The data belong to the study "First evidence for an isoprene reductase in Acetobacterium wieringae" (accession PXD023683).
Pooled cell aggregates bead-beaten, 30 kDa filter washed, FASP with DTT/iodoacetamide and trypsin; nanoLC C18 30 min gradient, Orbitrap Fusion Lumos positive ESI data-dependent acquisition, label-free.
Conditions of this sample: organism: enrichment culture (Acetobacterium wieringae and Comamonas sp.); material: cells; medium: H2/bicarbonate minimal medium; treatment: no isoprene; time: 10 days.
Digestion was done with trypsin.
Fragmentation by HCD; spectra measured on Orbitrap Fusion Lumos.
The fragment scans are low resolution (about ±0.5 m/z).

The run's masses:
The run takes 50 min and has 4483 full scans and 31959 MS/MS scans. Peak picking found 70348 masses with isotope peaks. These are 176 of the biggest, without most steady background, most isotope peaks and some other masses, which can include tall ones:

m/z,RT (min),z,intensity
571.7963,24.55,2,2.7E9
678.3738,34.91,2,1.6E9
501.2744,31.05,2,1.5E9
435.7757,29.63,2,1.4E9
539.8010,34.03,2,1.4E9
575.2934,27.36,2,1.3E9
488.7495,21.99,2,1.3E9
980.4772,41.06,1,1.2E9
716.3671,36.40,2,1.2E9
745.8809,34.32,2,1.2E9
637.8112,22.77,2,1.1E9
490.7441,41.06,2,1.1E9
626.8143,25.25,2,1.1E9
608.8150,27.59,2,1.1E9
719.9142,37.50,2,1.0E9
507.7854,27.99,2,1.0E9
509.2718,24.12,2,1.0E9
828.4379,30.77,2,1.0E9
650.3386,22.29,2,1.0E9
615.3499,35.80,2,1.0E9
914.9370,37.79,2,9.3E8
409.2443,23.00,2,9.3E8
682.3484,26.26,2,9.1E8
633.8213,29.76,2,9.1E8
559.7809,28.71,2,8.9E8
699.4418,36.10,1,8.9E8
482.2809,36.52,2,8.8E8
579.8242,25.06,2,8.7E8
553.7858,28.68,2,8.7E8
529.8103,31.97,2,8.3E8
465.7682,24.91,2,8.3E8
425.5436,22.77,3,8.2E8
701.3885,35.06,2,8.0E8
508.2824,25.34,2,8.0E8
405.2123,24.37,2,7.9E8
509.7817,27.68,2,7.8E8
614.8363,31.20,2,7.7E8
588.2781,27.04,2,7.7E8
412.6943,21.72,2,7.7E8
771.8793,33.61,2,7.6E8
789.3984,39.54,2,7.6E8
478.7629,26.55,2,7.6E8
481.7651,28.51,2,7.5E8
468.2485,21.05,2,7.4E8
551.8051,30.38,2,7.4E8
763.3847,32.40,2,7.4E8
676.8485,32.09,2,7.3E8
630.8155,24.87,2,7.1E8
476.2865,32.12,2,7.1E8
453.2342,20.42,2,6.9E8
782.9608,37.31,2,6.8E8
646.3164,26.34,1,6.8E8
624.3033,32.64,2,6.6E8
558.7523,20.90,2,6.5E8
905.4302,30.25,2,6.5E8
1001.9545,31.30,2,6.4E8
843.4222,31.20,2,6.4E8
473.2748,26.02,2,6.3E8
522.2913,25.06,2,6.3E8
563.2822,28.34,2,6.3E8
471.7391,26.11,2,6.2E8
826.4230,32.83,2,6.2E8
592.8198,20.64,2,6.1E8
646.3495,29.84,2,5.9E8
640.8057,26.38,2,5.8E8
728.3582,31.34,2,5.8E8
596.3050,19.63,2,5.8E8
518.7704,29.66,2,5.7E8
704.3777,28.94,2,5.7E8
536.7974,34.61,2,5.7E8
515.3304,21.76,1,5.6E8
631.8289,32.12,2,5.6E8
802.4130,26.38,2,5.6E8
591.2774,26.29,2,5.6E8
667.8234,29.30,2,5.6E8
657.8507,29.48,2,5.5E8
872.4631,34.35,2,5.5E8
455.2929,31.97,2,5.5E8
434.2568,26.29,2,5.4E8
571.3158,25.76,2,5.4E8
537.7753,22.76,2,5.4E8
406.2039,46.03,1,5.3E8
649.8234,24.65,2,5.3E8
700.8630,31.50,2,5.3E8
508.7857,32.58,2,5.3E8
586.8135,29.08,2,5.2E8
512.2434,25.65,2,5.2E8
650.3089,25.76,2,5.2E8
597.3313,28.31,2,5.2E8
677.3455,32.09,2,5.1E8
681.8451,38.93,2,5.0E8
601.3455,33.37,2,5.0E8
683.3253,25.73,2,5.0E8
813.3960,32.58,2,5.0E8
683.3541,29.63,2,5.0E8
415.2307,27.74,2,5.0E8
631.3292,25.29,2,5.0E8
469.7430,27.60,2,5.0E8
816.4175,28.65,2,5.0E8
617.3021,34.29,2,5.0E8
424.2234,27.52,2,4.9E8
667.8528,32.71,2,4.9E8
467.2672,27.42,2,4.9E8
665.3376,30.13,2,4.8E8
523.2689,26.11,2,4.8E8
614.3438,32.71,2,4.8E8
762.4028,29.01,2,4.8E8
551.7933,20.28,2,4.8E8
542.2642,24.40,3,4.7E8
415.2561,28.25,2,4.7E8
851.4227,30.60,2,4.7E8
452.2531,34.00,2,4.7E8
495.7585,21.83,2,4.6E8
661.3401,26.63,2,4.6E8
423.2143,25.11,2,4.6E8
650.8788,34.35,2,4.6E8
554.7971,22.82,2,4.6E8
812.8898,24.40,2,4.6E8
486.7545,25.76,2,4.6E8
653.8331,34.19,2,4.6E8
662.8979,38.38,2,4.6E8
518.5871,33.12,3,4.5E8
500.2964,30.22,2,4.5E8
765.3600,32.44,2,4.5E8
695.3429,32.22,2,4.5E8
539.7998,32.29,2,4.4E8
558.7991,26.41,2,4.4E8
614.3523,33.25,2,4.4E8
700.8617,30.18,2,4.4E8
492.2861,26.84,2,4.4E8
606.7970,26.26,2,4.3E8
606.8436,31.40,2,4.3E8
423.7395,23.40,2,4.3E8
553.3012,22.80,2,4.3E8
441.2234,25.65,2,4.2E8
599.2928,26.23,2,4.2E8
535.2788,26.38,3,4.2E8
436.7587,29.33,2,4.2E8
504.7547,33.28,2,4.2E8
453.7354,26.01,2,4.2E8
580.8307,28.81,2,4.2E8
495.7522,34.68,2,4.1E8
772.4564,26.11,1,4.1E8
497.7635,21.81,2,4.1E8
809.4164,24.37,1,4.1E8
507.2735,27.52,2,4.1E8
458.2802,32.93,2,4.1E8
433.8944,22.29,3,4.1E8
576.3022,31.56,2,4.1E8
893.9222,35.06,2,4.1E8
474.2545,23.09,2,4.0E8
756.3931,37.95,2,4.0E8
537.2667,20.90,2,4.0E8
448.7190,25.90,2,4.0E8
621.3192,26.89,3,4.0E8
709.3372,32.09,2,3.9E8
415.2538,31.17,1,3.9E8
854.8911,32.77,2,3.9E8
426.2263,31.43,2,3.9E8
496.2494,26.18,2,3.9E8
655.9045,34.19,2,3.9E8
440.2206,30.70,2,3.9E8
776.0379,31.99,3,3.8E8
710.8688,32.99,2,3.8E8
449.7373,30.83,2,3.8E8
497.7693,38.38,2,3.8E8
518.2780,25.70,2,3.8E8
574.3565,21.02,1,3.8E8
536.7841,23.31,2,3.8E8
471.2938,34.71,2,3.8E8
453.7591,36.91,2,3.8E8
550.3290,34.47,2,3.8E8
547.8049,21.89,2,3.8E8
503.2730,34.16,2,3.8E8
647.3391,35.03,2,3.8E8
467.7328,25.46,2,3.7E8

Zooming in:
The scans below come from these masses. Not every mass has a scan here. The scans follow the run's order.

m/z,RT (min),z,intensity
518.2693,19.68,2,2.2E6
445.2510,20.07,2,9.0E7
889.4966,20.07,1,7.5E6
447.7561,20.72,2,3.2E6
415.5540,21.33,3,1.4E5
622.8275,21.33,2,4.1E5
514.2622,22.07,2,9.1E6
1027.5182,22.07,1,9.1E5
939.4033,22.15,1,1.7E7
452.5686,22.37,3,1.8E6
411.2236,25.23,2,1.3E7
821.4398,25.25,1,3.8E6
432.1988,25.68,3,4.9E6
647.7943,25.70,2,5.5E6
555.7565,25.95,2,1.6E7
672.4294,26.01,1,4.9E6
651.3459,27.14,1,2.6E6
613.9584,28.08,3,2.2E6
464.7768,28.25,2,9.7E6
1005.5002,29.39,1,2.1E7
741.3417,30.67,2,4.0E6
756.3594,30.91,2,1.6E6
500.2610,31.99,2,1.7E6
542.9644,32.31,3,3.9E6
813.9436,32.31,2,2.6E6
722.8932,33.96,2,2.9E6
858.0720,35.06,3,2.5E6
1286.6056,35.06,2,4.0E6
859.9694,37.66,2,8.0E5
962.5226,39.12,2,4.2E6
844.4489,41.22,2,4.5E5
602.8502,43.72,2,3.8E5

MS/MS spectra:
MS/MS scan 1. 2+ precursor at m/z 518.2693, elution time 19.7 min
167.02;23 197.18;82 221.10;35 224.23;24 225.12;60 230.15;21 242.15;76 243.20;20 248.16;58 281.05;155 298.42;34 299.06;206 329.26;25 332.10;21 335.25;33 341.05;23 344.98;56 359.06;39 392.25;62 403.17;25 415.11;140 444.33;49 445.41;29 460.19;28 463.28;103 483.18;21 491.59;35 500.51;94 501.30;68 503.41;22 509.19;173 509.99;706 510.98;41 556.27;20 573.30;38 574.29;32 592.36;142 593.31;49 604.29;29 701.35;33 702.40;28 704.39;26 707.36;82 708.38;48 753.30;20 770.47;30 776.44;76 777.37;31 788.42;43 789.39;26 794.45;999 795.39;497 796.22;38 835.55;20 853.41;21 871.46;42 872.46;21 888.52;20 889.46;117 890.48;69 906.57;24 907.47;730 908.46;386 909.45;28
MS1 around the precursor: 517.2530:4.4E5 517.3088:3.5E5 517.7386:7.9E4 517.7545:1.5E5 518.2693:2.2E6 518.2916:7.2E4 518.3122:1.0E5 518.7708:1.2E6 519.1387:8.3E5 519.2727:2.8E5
Annotated peaks:
248.16 y2
335.25 y3
392.25 y4
463.28 y5
592.36 y6
707.36 y7
794.45 y8
907.47 y9
242.15 b2
329.26 b3
444.33 b4
573.30 b5
701.35 b7
788.42 b8
889.46 b9
230.15 y2-H2O
776.44 y8-H2O
224.23 b2-H2O
225.12 b2-NH3
556.27 b5-NH3
770.47 b8-H2O
871.46 b9-H2O
509.19 precursor-H2O²⁺
593.31 y6+i
708.38 y7+i
789.39 b8+i
795.39 y8+i
908.46 y9+i
Best hit: KLSDEAGSTK - near certain, 99%

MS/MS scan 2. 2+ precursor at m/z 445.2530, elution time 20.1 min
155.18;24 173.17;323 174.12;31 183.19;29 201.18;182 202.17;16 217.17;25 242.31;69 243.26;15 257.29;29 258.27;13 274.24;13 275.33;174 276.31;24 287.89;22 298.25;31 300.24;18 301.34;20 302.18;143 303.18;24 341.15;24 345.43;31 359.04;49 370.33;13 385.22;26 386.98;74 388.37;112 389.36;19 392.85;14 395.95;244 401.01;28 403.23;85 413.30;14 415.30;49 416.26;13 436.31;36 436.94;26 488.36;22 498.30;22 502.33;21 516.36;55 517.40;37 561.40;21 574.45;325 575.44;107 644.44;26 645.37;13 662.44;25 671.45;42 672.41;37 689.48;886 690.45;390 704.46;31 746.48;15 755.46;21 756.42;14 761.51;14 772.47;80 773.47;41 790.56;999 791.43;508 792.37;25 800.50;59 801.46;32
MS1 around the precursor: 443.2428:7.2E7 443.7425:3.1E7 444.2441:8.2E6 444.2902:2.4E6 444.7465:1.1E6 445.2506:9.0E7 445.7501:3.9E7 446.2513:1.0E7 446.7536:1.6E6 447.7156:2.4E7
Annotated peaks:
275.33 y2
388.37 y3
574.45 y5
689.48 y6
790.56 y7
395.95 y7²⁺
201.18 b2
502.33 b5
257.29 y2-H2O
671.45 y6-H2O
772.47 y7-H2O
183.19 b2-H2O
298.25 b3-H2O
173.17 a2
389.36 y3+i
575.44 y5+i
690.45 y6+i
791.43 y7+i
Best hit: VTDGEIKK - near certain, 99%

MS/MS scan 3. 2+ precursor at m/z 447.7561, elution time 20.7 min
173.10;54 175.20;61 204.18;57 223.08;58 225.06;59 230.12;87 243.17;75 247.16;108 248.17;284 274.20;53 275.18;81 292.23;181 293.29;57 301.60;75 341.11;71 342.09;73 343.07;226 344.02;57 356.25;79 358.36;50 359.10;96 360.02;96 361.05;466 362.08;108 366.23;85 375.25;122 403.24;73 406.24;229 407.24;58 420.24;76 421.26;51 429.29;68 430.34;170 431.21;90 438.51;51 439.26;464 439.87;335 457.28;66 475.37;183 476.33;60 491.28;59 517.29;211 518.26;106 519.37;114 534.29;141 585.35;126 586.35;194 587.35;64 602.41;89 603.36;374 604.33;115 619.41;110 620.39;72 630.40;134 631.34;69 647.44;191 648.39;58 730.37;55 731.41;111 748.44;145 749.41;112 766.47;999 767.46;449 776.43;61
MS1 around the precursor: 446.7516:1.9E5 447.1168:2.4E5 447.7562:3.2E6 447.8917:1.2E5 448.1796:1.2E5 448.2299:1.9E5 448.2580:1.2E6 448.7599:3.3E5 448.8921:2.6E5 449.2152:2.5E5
Annotated peaks:
248.17 y2
475.37 y4
603.36 y5
766.47 y6
292.23 b2
420.24 b3
534.29 b4
647.44 b5
748.44 b6
457.28 y4-H2O
585.35 y5-H2O
586.35 y5-NH3
274.20 b2-H2O
275.18 b2-NH3
403.24 b3-NH3
517.29 b4-NH3
630.40 b5-NH3
730.37 b6-H2O
731.41 b6-NH3
619.41 a5
476.33 y4+i
587.35 y5-NH3+i
604.33 y5+i
631.34 b5-NH3+i
648.39 b5+i
767.46 y6+i
Best hit: KYQNITK - near certain, 99%

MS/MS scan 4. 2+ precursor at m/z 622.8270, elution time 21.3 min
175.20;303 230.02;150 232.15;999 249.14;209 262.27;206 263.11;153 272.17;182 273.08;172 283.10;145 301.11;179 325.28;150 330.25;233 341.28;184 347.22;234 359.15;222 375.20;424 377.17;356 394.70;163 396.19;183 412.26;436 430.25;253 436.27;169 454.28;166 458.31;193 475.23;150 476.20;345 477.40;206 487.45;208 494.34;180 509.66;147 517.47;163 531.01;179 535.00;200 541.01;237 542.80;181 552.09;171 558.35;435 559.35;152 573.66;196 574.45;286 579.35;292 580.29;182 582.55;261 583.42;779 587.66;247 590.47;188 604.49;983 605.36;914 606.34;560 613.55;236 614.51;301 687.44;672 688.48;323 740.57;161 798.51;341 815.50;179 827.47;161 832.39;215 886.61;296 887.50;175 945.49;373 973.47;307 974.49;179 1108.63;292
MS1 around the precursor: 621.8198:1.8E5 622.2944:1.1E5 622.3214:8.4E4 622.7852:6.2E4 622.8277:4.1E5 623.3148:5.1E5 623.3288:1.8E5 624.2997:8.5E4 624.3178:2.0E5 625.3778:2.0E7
Annotated peaks:
347.22 y3
475.23 y4
590.47 y5
687.44 y6
815.50 y7
886.61 y8
973.47 y9
487.45 y9²⁺
552.09 y10²⁺
272.17 b3
359.15 b4
430.25 b5
558.35 b6
330.25 y3-NH3
458.31 y4-NH3
341.28 b4-H2O
412.26 b5-H2O
559.35 b6+i
688.48 y6+i
887.50 y8+i
974.49 y9+i
Best hit: AAESAQPDKLSK - near certain, 99%

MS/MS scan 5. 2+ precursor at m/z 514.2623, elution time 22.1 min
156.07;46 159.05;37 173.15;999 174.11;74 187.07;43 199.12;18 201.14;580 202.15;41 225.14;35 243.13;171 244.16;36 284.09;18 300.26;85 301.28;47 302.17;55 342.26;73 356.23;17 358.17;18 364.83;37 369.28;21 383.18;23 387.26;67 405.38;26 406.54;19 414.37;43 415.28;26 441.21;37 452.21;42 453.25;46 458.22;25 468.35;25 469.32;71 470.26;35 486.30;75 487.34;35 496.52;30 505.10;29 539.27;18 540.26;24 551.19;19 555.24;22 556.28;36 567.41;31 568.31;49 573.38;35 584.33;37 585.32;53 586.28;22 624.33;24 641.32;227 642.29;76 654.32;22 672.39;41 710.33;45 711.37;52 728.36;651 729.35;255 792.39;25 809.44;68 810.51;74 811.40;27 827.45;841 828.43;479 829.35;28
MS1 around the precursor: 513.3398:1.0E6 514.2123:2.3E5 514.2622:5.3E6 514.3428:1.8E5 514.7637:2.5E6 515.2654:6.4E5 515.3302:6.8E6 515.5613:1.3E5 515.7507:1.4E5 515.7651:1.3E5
Annotated peaks:
156.07 y1
243.13 y2
342.26 y3
470.26 y4
584.33 y5
641.32 y6
728.36 y7
827.45 y8
201.14 b2
300.26 b3
387.26 b4
225.14 y2-H2O
452.21 y4-H2O
453.25 y4-NH3
624.33 y6-NH3
710.33 y7-H2O
711.37 y7-NH3
809.44 y8-H2O
369.28 b4-H2O
540.26 b6-H2O
173.15 a2
642.29 y6+i
729.35 y7+i
828.43 y8+i
Best hit: TVVSGNQVSH - near certain, 99%

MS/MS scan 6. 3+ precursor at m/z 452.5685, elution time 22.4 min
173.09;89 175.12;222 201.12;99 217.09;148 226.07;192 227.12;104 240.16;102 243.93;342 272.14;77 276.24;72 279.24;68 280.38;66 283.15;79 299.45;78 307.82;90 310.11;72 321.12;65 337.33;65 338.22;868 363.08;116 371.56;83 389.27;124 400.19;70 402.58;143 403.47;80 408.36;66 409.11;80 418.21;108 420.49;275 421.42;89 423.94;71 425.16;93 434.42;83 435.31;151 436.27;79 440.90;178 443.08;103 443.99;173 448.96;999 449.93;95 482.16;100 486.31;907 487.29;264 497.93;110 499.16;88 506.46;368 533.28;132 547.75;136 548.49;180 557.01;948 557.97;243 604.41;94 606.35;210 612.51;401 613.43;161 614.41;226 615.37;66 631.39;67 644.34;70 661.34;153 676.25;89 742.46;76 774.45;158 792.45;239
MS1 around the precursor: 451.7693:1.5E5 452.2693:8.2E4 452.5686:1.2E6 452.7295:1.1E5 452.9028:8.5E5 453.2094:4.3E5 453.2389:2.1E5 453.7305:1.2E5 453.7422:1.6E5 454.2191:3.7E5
Annotated peaks:
175.12 y1
276.24 y2
389.27 y3
486.31 y4
614.41 y5
742.46 y6
420.49 y7²⁺
448.96 y8²⁺
506.46 y9²⁺
338.22 y9³⁺
557.01 y10²⁺
226.07 b2-H2O
243.93 y4²⁺ or b2
307.82 b6²⁺ or y5²⁺
487.29 y4+i
615.37 y5+i
Best hit: DQTDGPQKPLTR - near certain, 99%

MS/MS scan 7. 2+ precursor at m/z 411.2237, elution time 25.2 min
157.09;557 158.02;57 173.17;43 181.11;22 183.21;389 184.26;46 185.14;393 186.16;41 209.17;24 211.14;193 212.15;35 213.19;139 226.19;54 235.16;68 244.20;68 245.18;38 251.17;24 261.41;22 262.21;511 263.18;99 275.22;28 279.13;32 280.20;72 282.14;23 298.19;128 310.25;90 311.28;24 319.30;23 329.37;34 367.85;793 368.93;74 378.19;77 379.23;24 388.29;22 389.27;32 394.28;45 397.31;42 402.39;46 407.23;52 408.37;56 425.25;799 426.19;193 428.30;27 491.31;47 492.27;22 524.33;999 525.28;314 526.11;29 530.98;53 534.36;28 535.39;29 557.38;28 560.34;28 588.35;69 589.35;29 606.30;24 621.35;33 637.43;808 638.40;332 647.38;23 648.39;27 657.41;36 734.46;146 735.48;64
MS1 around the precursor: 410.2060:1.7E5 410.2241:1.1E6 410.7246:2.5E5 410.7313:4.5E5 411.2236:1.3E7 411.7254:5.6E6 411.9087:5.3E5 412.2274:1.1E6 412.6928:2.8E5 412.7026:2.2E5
Annotated peaks:
262.21 y2
425.25 y3
524.33 y4
637.43 y5
734.46 y6
367.85 y6²⁺
185.14 b2
298.19 b3
397.31 b4
560.34 b5
244.20 y2-H2O
407.23 y3-H2O
310.25 y5-H2O²⁺
280.20 b3-H2O
657.41 b6-H2O
157.09 a2
426.19 y3+i
525.28 y4+i
638.40 y5+i
735.48 y6+i
Best hit: SPIVYDK - near certain, 99%

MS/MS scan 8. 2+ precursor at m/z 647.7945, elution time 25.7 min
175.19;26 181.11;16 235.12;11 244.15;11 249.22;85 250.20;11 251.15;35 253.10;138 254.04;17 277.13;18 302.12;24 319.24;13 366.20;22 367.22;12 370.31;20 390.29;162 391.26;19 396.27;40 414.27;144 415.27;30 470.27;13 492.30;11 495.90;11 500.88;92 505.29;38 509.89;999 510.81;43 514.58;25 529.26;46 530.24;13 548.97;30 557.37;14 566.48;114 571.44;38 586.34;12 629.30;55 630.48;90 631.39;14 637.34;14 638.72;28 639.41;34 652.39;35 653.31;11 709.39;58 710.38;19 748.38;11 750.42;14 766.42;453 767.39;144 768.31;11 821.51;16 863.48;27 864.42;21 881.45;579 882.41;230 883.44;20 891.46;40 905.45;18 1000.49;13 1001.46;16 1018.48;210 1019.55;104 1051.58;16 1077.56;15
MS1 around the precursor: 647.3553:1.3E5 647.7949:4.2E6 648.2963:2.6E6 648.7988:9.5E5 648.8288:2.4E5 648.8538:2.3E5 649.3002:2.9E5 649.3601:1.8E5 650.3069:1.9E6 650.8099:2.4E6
Annotated peaks:
175.19 y1
319.24 y3
390.29 y4
505.29 y5
652.39 y6
709.39 y7
766.42 y8
881.45 y9
1018.48 y10
509.89 y10²⁺
566.48 y11²⁺
414.27 b3
529.26 b4
905.45 b8
302.12 y3-NH3
863.48 y9-H2O
500.88 y10-H2O²⁺
396.27 b3-H2O
249.22 a2
391.26 y4+i
415.27 b3+i
530.24 b4+i
653.31 y6+i
710.38 y7+i
767.39 y8+i
882.41 y9+i
1019.55 y10+i
Best hit: YLHDGGFDASGR - near certain, 99%

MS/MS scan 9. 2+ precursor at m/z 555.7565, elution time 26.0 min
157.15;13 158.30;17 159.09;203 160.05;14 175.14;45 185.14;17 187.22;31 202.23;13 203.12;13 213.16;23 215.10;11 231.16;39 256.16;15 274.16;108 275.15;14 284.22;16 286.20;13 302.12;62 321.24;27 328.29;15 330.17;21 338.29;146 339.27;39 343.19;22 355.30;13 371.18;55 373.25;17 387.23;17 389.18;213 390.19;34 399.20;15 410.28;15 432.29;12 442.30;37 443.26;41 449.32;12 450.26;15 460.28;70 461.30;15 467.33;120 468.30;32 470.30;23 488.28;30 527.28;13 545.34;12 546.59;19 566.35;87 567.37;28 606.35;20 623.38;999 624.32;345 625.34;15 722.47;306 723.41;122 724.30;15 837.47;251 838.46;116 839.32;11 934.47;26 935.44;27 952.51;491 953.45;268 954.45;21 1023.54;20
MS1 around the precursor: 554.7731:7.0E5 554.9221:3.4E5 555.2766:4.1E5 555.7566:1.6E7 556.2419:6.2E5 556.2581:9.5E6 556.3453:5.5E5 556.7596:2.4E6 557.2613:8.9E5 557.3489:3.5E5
Annotated peaks:
175.14 y1
338.29 y2
467.33 y3
566.35 y4
623.38 y5
722.47 y6
837.47 y7
952.51 y8
1023.54 y9
159.09 b2
274.16 b3
389.18 b4
488.28 b5
321.24 y2-NH3
606.35 y5-NH3
934.47 y8-H2O
935.44 y8-NH3
371.18 b4-H2O
470.30 b5-H2O
460.28 a5
390.19 b4+i
468.30 y3+i
567.37 y4+i
624.32 y5+i
723.41 y6+i
838.46 y7+i
953.45 y8+i
Best hit: SADDVGVEYR - near certain, 99%

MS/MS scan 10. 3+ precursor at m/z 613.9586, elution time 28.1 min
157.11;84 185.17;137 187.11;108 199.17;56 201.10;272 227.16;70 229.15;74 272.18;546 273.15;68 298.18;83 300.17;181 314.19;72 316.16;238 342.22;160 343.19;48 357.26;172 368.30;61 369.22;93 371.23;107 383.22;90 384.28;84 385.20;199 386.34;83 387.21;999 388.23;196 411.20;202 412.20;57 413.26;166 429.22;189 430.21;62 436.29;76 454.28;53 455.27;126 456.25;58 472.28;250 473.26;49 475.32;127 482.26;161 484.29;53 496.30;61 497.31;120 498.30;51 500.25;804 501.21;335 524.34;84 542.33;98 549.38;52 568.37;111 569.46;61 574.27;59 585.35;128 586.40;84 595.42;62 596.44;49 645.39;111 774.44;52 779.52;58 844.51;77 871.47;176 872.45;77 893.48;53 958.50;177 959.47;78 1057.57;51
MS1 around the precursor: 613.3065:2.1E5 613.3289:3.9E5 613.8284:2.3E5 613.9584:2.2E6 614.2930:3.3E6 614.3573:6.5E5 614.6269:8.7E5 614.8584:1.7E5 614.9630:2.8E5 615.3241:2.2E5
Annotated peaks:
475.32 y4
574.27 y5
645.39 y6
774.44 y7
871.47 y8
958.50 y9
1057.57 y10
779.52 y14²⁺
157.11 y1-H2O
500.25 b5-NH3
342.22 a4
501.21 b5-NH3+i
872.45 y8+i
959.47 y9+i
Best hit: NPASFEHVSPEAVGNER - near certain, 99%

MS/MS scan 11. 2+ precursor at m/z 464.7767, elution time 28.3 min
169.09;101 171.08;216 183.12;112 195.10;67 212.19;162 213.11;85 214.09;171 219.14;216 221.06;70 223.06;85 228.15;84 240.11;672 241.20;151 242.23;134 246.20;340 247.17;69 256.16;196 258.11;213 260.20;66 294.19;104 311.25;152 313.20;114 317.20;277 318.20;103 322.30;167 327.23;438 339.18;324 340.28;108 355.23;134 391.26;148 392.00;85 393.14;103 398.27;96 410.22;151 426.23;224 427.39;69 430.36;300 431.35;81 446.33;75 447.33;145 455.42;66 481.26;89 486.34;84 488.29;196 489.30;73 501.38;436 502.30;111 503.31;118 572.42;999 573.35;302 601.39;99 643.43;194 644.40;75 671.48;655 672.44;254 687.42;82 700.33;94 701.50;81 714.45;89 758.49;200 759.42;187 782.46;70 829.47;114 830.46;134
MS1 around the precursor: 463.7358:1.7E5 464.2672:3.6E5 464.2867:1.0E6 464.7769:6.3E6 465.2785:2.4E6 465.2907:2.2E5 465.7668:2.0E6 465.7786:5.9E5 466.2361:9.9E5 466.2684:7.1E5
Annotated peaks:
446.33 y4
503.31 y5
687.42 y7
758.49 y8
829.47 y9
171.08 b2
313.20 b4
426.23 b5
782.46 b9
214.09 a3
455.42 a6
427.39 b5+i
Best hit: VAAAIGLEGK - very likely, 90%; else EQVAALAVK - long shot, 5%
More than one peptide fits the precursor and some of the fragments.

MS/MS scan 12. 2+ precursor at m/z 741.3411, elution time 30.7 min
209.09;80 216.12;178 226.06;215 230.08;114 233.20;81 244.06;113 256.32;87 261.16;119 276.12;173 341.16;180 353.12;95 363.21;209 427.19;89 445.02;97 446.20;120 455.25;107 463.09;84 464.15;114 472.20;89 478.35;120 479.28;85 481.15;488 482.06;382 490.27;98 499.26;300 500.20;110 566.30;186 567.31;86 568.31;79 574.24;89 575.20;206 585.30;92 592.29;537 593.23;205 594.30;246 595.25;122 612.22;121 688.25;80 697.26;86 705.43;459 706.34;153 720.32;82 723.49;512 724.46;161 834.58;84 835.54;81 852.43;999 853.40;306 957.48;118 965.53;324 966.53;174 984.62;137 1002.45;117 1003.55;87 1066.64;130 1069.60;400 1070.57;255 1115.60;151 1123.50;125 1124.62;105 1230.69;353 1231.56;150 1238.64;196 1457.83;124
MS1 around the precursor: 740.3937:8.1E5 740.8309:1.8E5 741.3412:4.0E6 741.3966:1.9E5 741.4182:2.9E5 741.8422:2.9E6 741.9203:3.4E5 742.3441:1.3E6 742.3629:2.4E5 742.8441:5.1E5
Annotated peaks:
276.12 y2
363.21 y3
478.35 y4
592.29 y5
705.43 y6
353.12 y6²⁺
852.43 y7
965.53 y8
1066.64 y9
1123.50 y10
1238.64 y11
244.06 b2
574.24 y5-H2O
226.06 b2-H2O
341.16 b3-H2O
499.26 b5-H2O
612.22 b6-H2O
216.12 a2
593.23 y5+i
706.34 y6+i
853.40 y7+i
966.53 y8+i
1124.62 y10+i
Best hit: ENDGTIFINDSKE - near certain, 99%

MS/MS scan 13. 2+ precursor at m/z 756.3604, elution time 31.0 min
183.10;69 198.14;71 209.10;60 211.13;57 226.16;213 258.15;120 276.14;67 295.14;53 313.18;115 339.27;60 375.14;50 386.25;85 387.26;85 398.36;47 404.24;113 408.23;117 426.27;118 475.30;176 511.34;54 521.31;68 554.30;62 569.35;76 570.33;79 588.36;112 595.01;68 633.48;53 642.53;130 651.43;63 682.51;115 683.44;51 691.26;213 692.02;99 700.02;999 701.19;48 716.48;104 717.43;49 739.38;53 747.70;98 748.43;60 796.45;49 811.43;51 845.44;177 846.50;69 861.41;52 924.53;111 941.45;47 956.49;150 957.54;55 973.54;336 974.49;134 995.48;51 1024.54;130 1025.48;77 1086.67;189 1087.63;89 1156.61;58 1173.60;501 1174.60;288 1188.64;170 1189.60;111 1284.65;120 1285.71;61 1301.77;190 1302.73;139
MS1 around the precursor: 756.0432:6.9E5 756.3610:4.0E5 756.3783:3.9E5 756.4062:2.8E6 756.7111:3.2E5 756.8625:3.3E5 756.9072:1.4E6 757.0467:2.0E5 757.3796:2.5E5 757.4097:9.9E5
Annotated peaks:
276.14 y2
748.43 y7
1024.54 y9
569.35 y10²⁺
691.26 y12²⁺
375.14 b3
651.43 b5
258.15 y2-H2O
747.70 precursor-H2O²⁺
1025.48 y9+i
Best hit: MNEIYLDNAATTR - very likely, 90%

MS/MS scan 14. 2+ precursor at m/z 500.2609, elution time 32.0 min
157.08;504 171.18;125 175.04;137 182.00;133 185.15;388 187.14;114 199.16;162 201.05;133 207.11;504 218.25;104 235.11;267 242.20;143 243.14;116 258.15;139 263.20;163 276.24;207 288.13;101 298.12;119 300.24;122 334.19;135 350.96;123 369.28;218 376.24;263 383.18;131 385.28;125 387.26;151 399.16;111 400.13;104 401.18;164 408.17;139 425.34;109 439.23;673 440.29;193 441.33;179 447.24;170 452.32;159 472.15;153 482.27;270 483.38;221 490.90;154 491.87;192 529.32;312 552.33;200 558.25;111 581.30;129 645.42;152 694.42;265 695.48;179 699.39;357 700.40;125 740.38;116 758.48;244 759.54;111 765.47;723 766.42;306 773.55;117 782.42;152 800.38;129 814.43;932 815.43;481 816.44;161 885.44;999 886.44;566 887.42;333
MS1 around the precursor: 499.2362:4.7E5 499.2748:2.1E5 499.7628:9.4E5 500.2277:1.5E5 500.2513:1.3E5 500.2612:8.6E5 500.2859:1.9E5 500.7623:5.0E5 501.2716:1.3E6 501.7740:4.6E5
Annotated peaks:
218.25 y2
452.32 y4
581.30 y5
694.42 y6
765.47 y7
235.11 b2
782.42 b7
288.13 b3-H2O
401.18 b4-H2O
207.11 a2
766.42 y7+i
Best hit: AYALESFAK - very likely, 95%

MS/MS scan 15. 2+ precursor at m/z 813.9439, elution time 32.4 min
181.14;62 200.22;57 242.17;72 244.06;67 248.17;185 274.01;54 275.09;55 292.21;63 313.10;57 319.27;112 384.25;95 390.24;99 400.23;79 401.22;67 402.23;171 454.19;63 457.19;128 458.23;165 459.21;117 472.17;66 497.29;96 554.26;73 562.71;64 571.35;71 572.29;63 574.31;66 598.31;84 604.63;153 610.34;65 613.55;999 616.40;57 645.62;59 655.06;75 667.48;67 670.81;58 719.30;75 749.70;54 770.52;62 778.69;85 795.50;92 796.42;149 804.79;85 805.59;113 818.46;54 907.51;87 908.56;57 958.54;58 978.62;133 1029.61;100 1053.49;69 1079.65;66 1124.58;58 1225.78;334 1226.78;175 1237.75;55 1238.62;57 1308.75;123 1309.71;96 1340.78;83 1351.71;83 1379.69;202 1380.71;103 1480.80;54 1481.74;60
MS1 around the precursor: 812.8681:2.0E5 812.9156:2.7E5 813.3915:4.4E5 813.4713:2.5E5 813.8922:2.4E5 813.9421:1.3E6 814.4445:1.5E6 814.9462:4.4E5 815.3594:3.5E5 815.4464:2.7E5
Annotated peaks:
248.17 y2
319.27 y3
390.24 y4
574.31 y6
958.54 y9
1029.61 y10
1225.78 y12
613.55 y12²⁺
1340.78 y13
670.81 y13²⁺
778.69 y16²⁺
402.23 b5
598.31 b7
1053.49 b11
1124.58 b12
1237.75 b13
1308.75 b14
1379.69 b15
604.63 y12-H2O²⁺
1481.74 y15-NH3
384.25 b5-H2O
1351.71 a15
804.79 precursor-H2O²⁺
1226.78 y12+i
1309.71 b14+i
1380.71 b15+i
Best hit: AGSADPVAIRDALAATK - near certain, 99%

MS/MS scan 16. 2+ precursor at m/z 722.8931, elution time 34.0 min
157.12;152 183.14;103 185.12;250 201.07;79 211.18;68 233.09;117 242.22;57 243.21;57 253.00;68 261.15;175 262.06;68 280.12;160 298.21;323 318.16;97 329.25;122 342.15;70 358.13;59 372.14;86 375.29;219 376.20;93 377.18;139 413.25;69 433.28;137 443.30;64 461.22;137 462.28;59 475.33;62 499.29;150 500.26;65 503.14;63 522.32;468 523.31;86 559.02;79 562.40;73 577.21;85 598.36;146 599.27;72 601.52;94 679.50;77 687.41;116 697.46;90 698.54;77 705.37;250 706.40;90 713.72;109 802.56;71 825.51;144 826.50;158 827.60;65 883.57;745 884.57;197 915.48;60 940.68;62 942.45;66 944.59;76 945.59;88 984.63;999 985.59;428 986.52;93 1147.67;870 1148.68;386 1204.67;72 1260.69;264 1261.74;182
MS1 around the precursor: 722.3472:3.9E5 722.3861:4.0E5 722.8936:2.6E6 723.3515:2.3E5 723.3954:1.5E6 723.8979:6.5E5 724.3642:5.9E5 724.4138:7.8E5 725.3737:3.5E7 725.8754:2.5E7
Annotated peaks:
329.25 y3
499.29 y5
598.36 y6
697.46 y7
826.50 y8
883.57 y9
984.63 y10
1147.67 y11
1260.69 y12
185.12 b2
298.21 b3
461.22 b4
562.40 b5
280.12 b3-H2O
443.30 b4-H2O
433.28 a4
157.12 a2 or y1-H2O
713.72 precursor-H2O²⁺
500.26 y5+i
599.27 y6+i
827.60 y8+i
884.57 y9+i
985.59 y10+i
1148.68 y11+i
1261.74 y12+i
Best hit: SPLYTGEVVGIGPR - near certain, 99%

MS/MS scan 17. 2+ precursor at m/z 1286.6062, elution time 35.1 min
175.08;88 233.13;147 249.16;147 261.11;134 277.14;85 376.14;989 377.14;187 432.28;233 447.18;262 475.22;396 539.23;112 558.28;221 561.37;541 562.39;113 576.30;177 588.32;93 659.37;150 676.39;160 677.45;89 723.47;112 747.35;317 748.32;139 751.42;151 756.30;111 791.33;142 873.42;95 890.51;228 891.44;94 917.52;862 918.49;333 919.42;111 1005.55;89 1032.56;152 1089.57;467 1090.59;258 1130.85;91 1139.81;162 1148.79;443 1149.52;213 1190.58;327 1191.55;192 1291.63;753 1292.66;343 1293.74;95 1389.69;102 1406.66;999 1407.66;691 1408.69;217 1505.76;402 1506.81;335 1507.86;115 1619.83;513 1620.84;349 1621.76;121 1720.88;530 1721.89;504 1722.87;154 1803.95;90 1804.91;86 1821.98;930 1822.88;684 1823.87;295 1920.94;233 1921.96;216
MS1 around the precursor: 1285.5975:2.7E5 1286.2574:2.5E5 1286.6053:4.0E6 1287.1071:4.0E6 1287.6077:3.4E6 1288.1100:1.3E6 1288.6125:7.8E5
Annotated peaks:
175.08 y1
432.28 y4
561.37 y5
676.39 y6
747.35 y7
917.52 y9
1032.56 y10
1089.57 y11
1190.58 y12
1291.63 y13
1406.66 y14
1505.76 y15
1619.83 y16
1720.88 y17
1821.98 y18
1920.94 y19
1148.79 y22²⁺
277.14 b2
751.42 b6
659.37 y6-NH3
1389.69 y14-NH3
1803.95 y18-H2O
1139.81 y22-H2O²⁺
1149.52 b10-NH3
249.16 a2
723.47 a6
562.39 y5+i
677.45 y6+i
748.32 y7+i
918.49 y9+i
1090.59 y11+i
1191.55 y12+i
1292.66 y13+i
1407.66 y14+i
1506.81 y15+i
1620.84 y16+i
1721.89 y17+i
1822.88 y18+i
1921.96 y19+i
Best hit: LYPYDVTTNVDTTGDGIADEGSLR - near certain, 99%

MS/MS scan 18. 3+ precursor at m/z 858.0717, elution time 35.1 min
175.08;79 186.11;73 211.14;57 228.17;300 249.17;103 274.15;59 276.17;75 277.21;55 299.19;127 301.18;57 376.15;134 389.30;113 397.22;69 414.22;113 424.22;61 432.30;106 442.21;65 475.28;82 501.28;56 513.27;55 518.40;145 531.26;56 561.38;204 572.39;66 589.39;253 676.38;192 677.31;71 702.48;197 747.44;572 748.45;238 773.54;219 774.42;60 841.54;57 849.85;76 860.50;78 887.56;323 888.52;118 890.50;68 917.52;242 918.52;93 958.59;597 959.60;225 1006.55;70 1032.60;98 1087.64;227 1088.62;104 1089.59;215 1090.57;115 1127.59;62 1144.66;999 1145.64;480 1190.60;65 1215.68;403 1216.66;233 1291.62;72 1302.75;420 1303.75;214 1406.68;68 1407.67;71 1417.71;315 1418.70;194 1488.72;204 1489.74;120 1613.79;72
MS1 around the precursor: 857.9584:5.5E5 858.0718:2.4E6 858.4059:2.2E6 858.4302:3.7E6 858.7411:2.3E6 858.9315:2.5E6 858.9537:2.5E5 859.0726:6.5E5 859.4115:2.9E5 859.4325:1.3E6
Same neutral mass as scan 17, in a different charge state and at about the same time. Shared peaks include that scan's y6, y7, y9, y10, y11, y12, y13 and y14.
Annotated peaks:
175.08 y1
432.30 y4
561.38 y5
676.38 y6
747.44 y7
860.50 y8
917.52 y9
1032.60 y10
1089.59 y11
1190.60 y12
1291.62 y13
1406.68 y14
1006.55 b19²⁺
414.22 y4-H2O
1488.72 y15-NH3
249.17 a2
677.31 y6+i
748.45 y7+i
918.52 y9+i
1090.57 y11+i
1407.67 y14+i
1489.74 y15-NH3+i
Best hit: LYPYDVTTNVDTTGDGIADEGSLR - near certain, 99%

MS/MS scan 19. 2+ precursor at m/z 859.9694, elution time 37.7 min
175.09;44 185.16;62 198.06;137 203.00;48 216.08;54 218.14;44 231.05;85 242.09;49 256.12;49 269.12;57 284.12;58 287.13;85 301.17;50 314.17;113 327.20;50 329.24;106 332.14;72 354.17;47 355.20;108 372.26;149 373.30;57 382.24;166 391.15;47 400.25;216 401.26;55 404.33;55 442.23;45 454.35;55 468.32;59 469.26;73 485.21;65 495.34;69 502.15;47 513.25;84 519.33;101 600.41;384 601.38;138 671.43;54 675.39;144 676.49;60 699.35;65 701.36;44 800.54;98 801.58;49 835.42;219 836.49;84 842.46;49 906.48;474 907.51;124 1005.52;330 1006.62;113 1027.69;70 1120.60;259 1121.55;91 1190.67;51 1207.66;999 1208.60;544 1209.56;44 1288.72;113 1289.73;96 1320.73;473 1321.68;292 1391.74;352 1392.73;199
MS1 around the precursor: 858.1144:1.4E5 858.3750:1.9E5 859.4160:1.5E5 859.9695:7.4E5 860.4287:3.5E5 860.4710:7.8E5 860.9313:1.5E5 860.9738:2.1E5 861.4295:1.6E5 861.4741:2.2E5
Annotated peaks:
218.14 y2
404.33 y4
600.41 y6
699.35 y7
800.54 y8
1027.69 y10
1288.72 y13
231.05 b2
332.14 b3
485.21 y5-H2O
314.17 b3-H2O
203.00 a2
601.38 y6+i
801.58 y8+i
1289.73 y13+i
Best hit: TETVGGFNLTVPVSVAK - very likely, 90%

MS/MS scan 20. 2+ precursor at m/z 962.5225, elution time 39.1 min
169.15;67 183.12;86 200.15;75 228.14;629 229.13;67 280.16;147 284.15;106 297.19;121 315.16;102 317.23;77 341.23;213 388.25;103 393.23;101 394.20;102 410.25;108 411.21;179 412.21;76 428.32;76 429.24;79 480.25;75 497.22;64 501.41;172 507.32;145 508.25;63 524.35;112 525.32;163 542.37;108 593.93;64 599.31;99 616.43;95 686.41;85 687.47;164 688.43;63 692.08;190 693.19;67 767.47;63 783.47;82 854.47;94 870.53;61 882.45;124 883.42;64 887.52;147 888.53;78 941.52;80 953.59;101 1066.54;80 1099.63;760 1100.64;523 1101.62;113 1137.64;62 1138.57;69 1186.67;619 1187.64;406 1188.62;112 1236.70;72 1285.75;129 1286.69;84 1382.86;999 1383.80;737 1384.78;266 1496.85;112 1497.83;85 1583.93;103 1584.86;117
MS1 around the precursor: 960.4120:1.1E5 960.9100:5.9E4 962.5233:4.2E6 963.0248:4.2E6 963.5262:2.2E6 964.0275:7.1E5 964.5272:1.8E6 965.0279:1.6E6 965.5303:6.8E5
Annotated peaks:
317.23 y3
388.25 y4
501.41 y5
616.43 y6
687.47 y7
887.52 y9
1099.63 y11
1186.67 y12
593.93 y12²⁺
1285.75 y13
1382.86 y14
692.08 y14²⁺
1496.85 y15
1583.93 y16
228.14 b2
341.23 b3
428.32 b4
542.37 b5
599.31 y6-NH3
870.53 y9-NH3
410.25 b4-H2O
411.21 b4-NH3
524.35 b5-H2O
525.32 b5-NH3
200.15 a2
783.47 y8-NH3 or y16-H2O²⁺
953.59 precursor-H2O²⁺
688.43 y7+i
888.53 y9+i
1100.64 y11+i
1187.64 y12+i
1286.69 y13+i
1383.80 y14+i
1497.83 y15+i
1584.86 y16+i
Best hit: LNLSNPVSPDSIADLAAVK - near certain, 99%

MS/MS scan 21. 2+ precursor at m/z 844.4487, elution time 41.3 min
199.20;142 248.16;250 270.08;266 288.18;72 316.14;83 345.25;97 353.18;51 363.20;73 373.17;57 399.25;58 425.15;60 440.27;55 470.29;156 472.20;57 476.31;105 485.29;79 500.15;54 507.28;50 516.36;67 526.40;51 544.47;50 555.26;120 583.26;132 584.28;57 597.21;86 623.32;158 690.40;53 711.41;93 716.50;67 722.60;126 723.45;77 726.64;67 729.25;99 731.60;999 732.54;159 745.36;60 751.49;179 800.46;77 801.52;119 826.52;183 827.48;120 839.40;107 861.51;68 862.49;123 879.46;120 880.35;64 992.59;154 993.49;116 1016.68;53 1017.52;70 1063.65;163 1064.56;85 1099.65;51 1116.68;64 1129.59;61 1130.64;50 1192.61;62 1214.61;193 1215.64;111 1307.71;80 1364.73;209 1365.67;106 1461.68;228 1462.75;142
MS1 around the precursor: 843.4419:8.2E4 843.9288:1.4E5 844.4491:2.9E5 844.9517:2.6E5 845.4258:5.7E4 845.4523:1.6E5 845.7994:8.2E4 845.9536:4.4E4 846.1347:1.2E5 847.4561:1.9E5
Annotated peaks:
248.16 y2
476.31 y4
623.32 y5
751.49 y6
879.46 y7
440.27 y7²⁺
992.59 y8
1063.65 y9
1192.61 y10
1307.71 y11
1364.73 y12
1461.68 y13
731.60 y13²⁺
345.25 y3-H2O
861.51 y7-H2O
862.49 y7-NH3
722.60 y13-H2O²⁺
199.20 a2
353.18 a4
597.21 y10²⁺ or a6
880.35 y7+i
993.49 y8+i
1064.56 y9+i
1365.67 y12+i
1462.75 y13+i
Best hit: LLPGDEALQQFLDTK - near certain, 99%

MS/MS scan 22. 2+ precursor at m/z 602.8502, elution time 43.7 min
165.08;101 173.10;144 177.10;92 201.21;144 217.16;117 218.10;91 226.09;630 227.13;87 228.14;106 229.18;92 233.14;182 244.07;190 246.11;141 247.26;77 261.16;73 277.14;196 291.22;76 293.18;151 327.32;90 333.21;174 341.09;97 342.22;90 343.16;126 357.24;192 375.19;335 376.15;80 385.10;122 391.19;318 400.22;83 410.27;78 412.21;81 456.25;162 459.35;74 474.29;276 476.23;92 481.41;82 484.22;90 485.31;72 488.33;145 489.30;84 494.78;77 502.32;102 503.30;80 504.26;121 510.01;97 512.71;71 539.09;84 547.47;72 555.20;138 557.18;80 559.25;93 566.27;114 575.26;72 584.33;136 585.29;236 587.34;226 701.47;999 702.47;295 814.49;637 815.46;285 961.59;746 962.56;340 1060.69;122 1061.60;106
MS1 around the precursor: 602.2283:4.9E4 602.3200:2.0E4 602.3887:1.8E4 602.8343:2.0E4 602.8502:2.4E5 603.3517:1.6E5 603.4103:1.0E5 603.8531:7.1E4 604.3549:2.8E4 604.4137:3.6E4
Annotated peaks:
246.11 y2
375.19 y3
474.29 y4
587.34 y5
701.47 y6
814.49 y7
961.59 y8
481.41 y8²⁺
1060.69 y9
244.07 b2
391.19 b3
504.26 b4
228.14 y2-H2O
357.24 y3-H2O
456.25 y4-H2O
226.09 b2-H2O
476.23 a4
376.15 y3+i
702.47 y6+i
815.46 y7+i
962.56 y8+i
Best hit: [Carbamyl]-TVFINIVEVK - very likely, 85%

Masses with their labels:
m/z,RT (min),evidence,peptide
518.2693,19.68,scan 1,KLSDEAGSTK
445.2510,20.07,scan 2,VTDGEIKK
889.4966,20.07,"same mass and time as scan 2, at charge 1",VTDGEIKK
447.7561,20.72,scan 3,KYQNITK
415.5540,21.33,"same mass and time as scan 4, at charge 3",AAESAQPDKLSK
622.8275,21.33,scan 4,AAESAQPDKLSK
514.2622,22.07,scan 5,TVVSGNQVSH
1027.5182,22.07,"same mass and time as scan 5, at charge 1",TVVSGNQVSH
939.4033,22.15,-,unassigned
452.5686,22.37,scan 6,DQTDGPQKPLTR
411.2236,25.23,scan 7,SPIVYDK
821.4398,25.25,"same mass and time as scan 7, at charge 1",SPIVYDK
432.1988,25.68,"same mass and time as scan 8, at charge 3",YLHDGGFDASGR
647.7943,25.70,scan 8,YLHDGGFDASGR
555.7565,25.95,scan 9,SADDVGVEYR
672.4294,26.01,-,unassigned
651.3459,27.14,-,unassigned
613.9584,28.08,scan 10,NPASFEHVSPEAVGNER
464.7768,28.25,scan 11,VAAAIGLEGK
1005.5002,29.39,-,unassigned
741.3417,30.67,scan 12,ENDGTIFINDSKE
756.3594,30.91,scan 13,MNEIYLDNAATTR
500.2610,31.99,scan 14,AYALESFAK
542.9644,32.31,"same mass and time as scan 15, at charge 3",AGSADPVAIRDALAATK
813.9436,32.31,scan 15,AGSADPVAIRDALAATK
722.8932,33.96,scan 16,SPLYTGEVVGIGPR
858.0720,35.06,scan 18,LYPYDVTTNVDTTGDGIADEGSLR
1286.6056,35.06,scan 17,LYPYDVTTNVDTTGDGIADEGSLR
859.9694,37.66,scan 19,TETVGGFNLTVPVSVAK
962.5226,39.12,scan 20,LNLSNPVSPDSIADLAAVK
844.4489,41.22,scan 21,LLPGDEALQQFLDTK
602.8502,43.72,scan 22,[Carbamyl]-TVFINIVEVK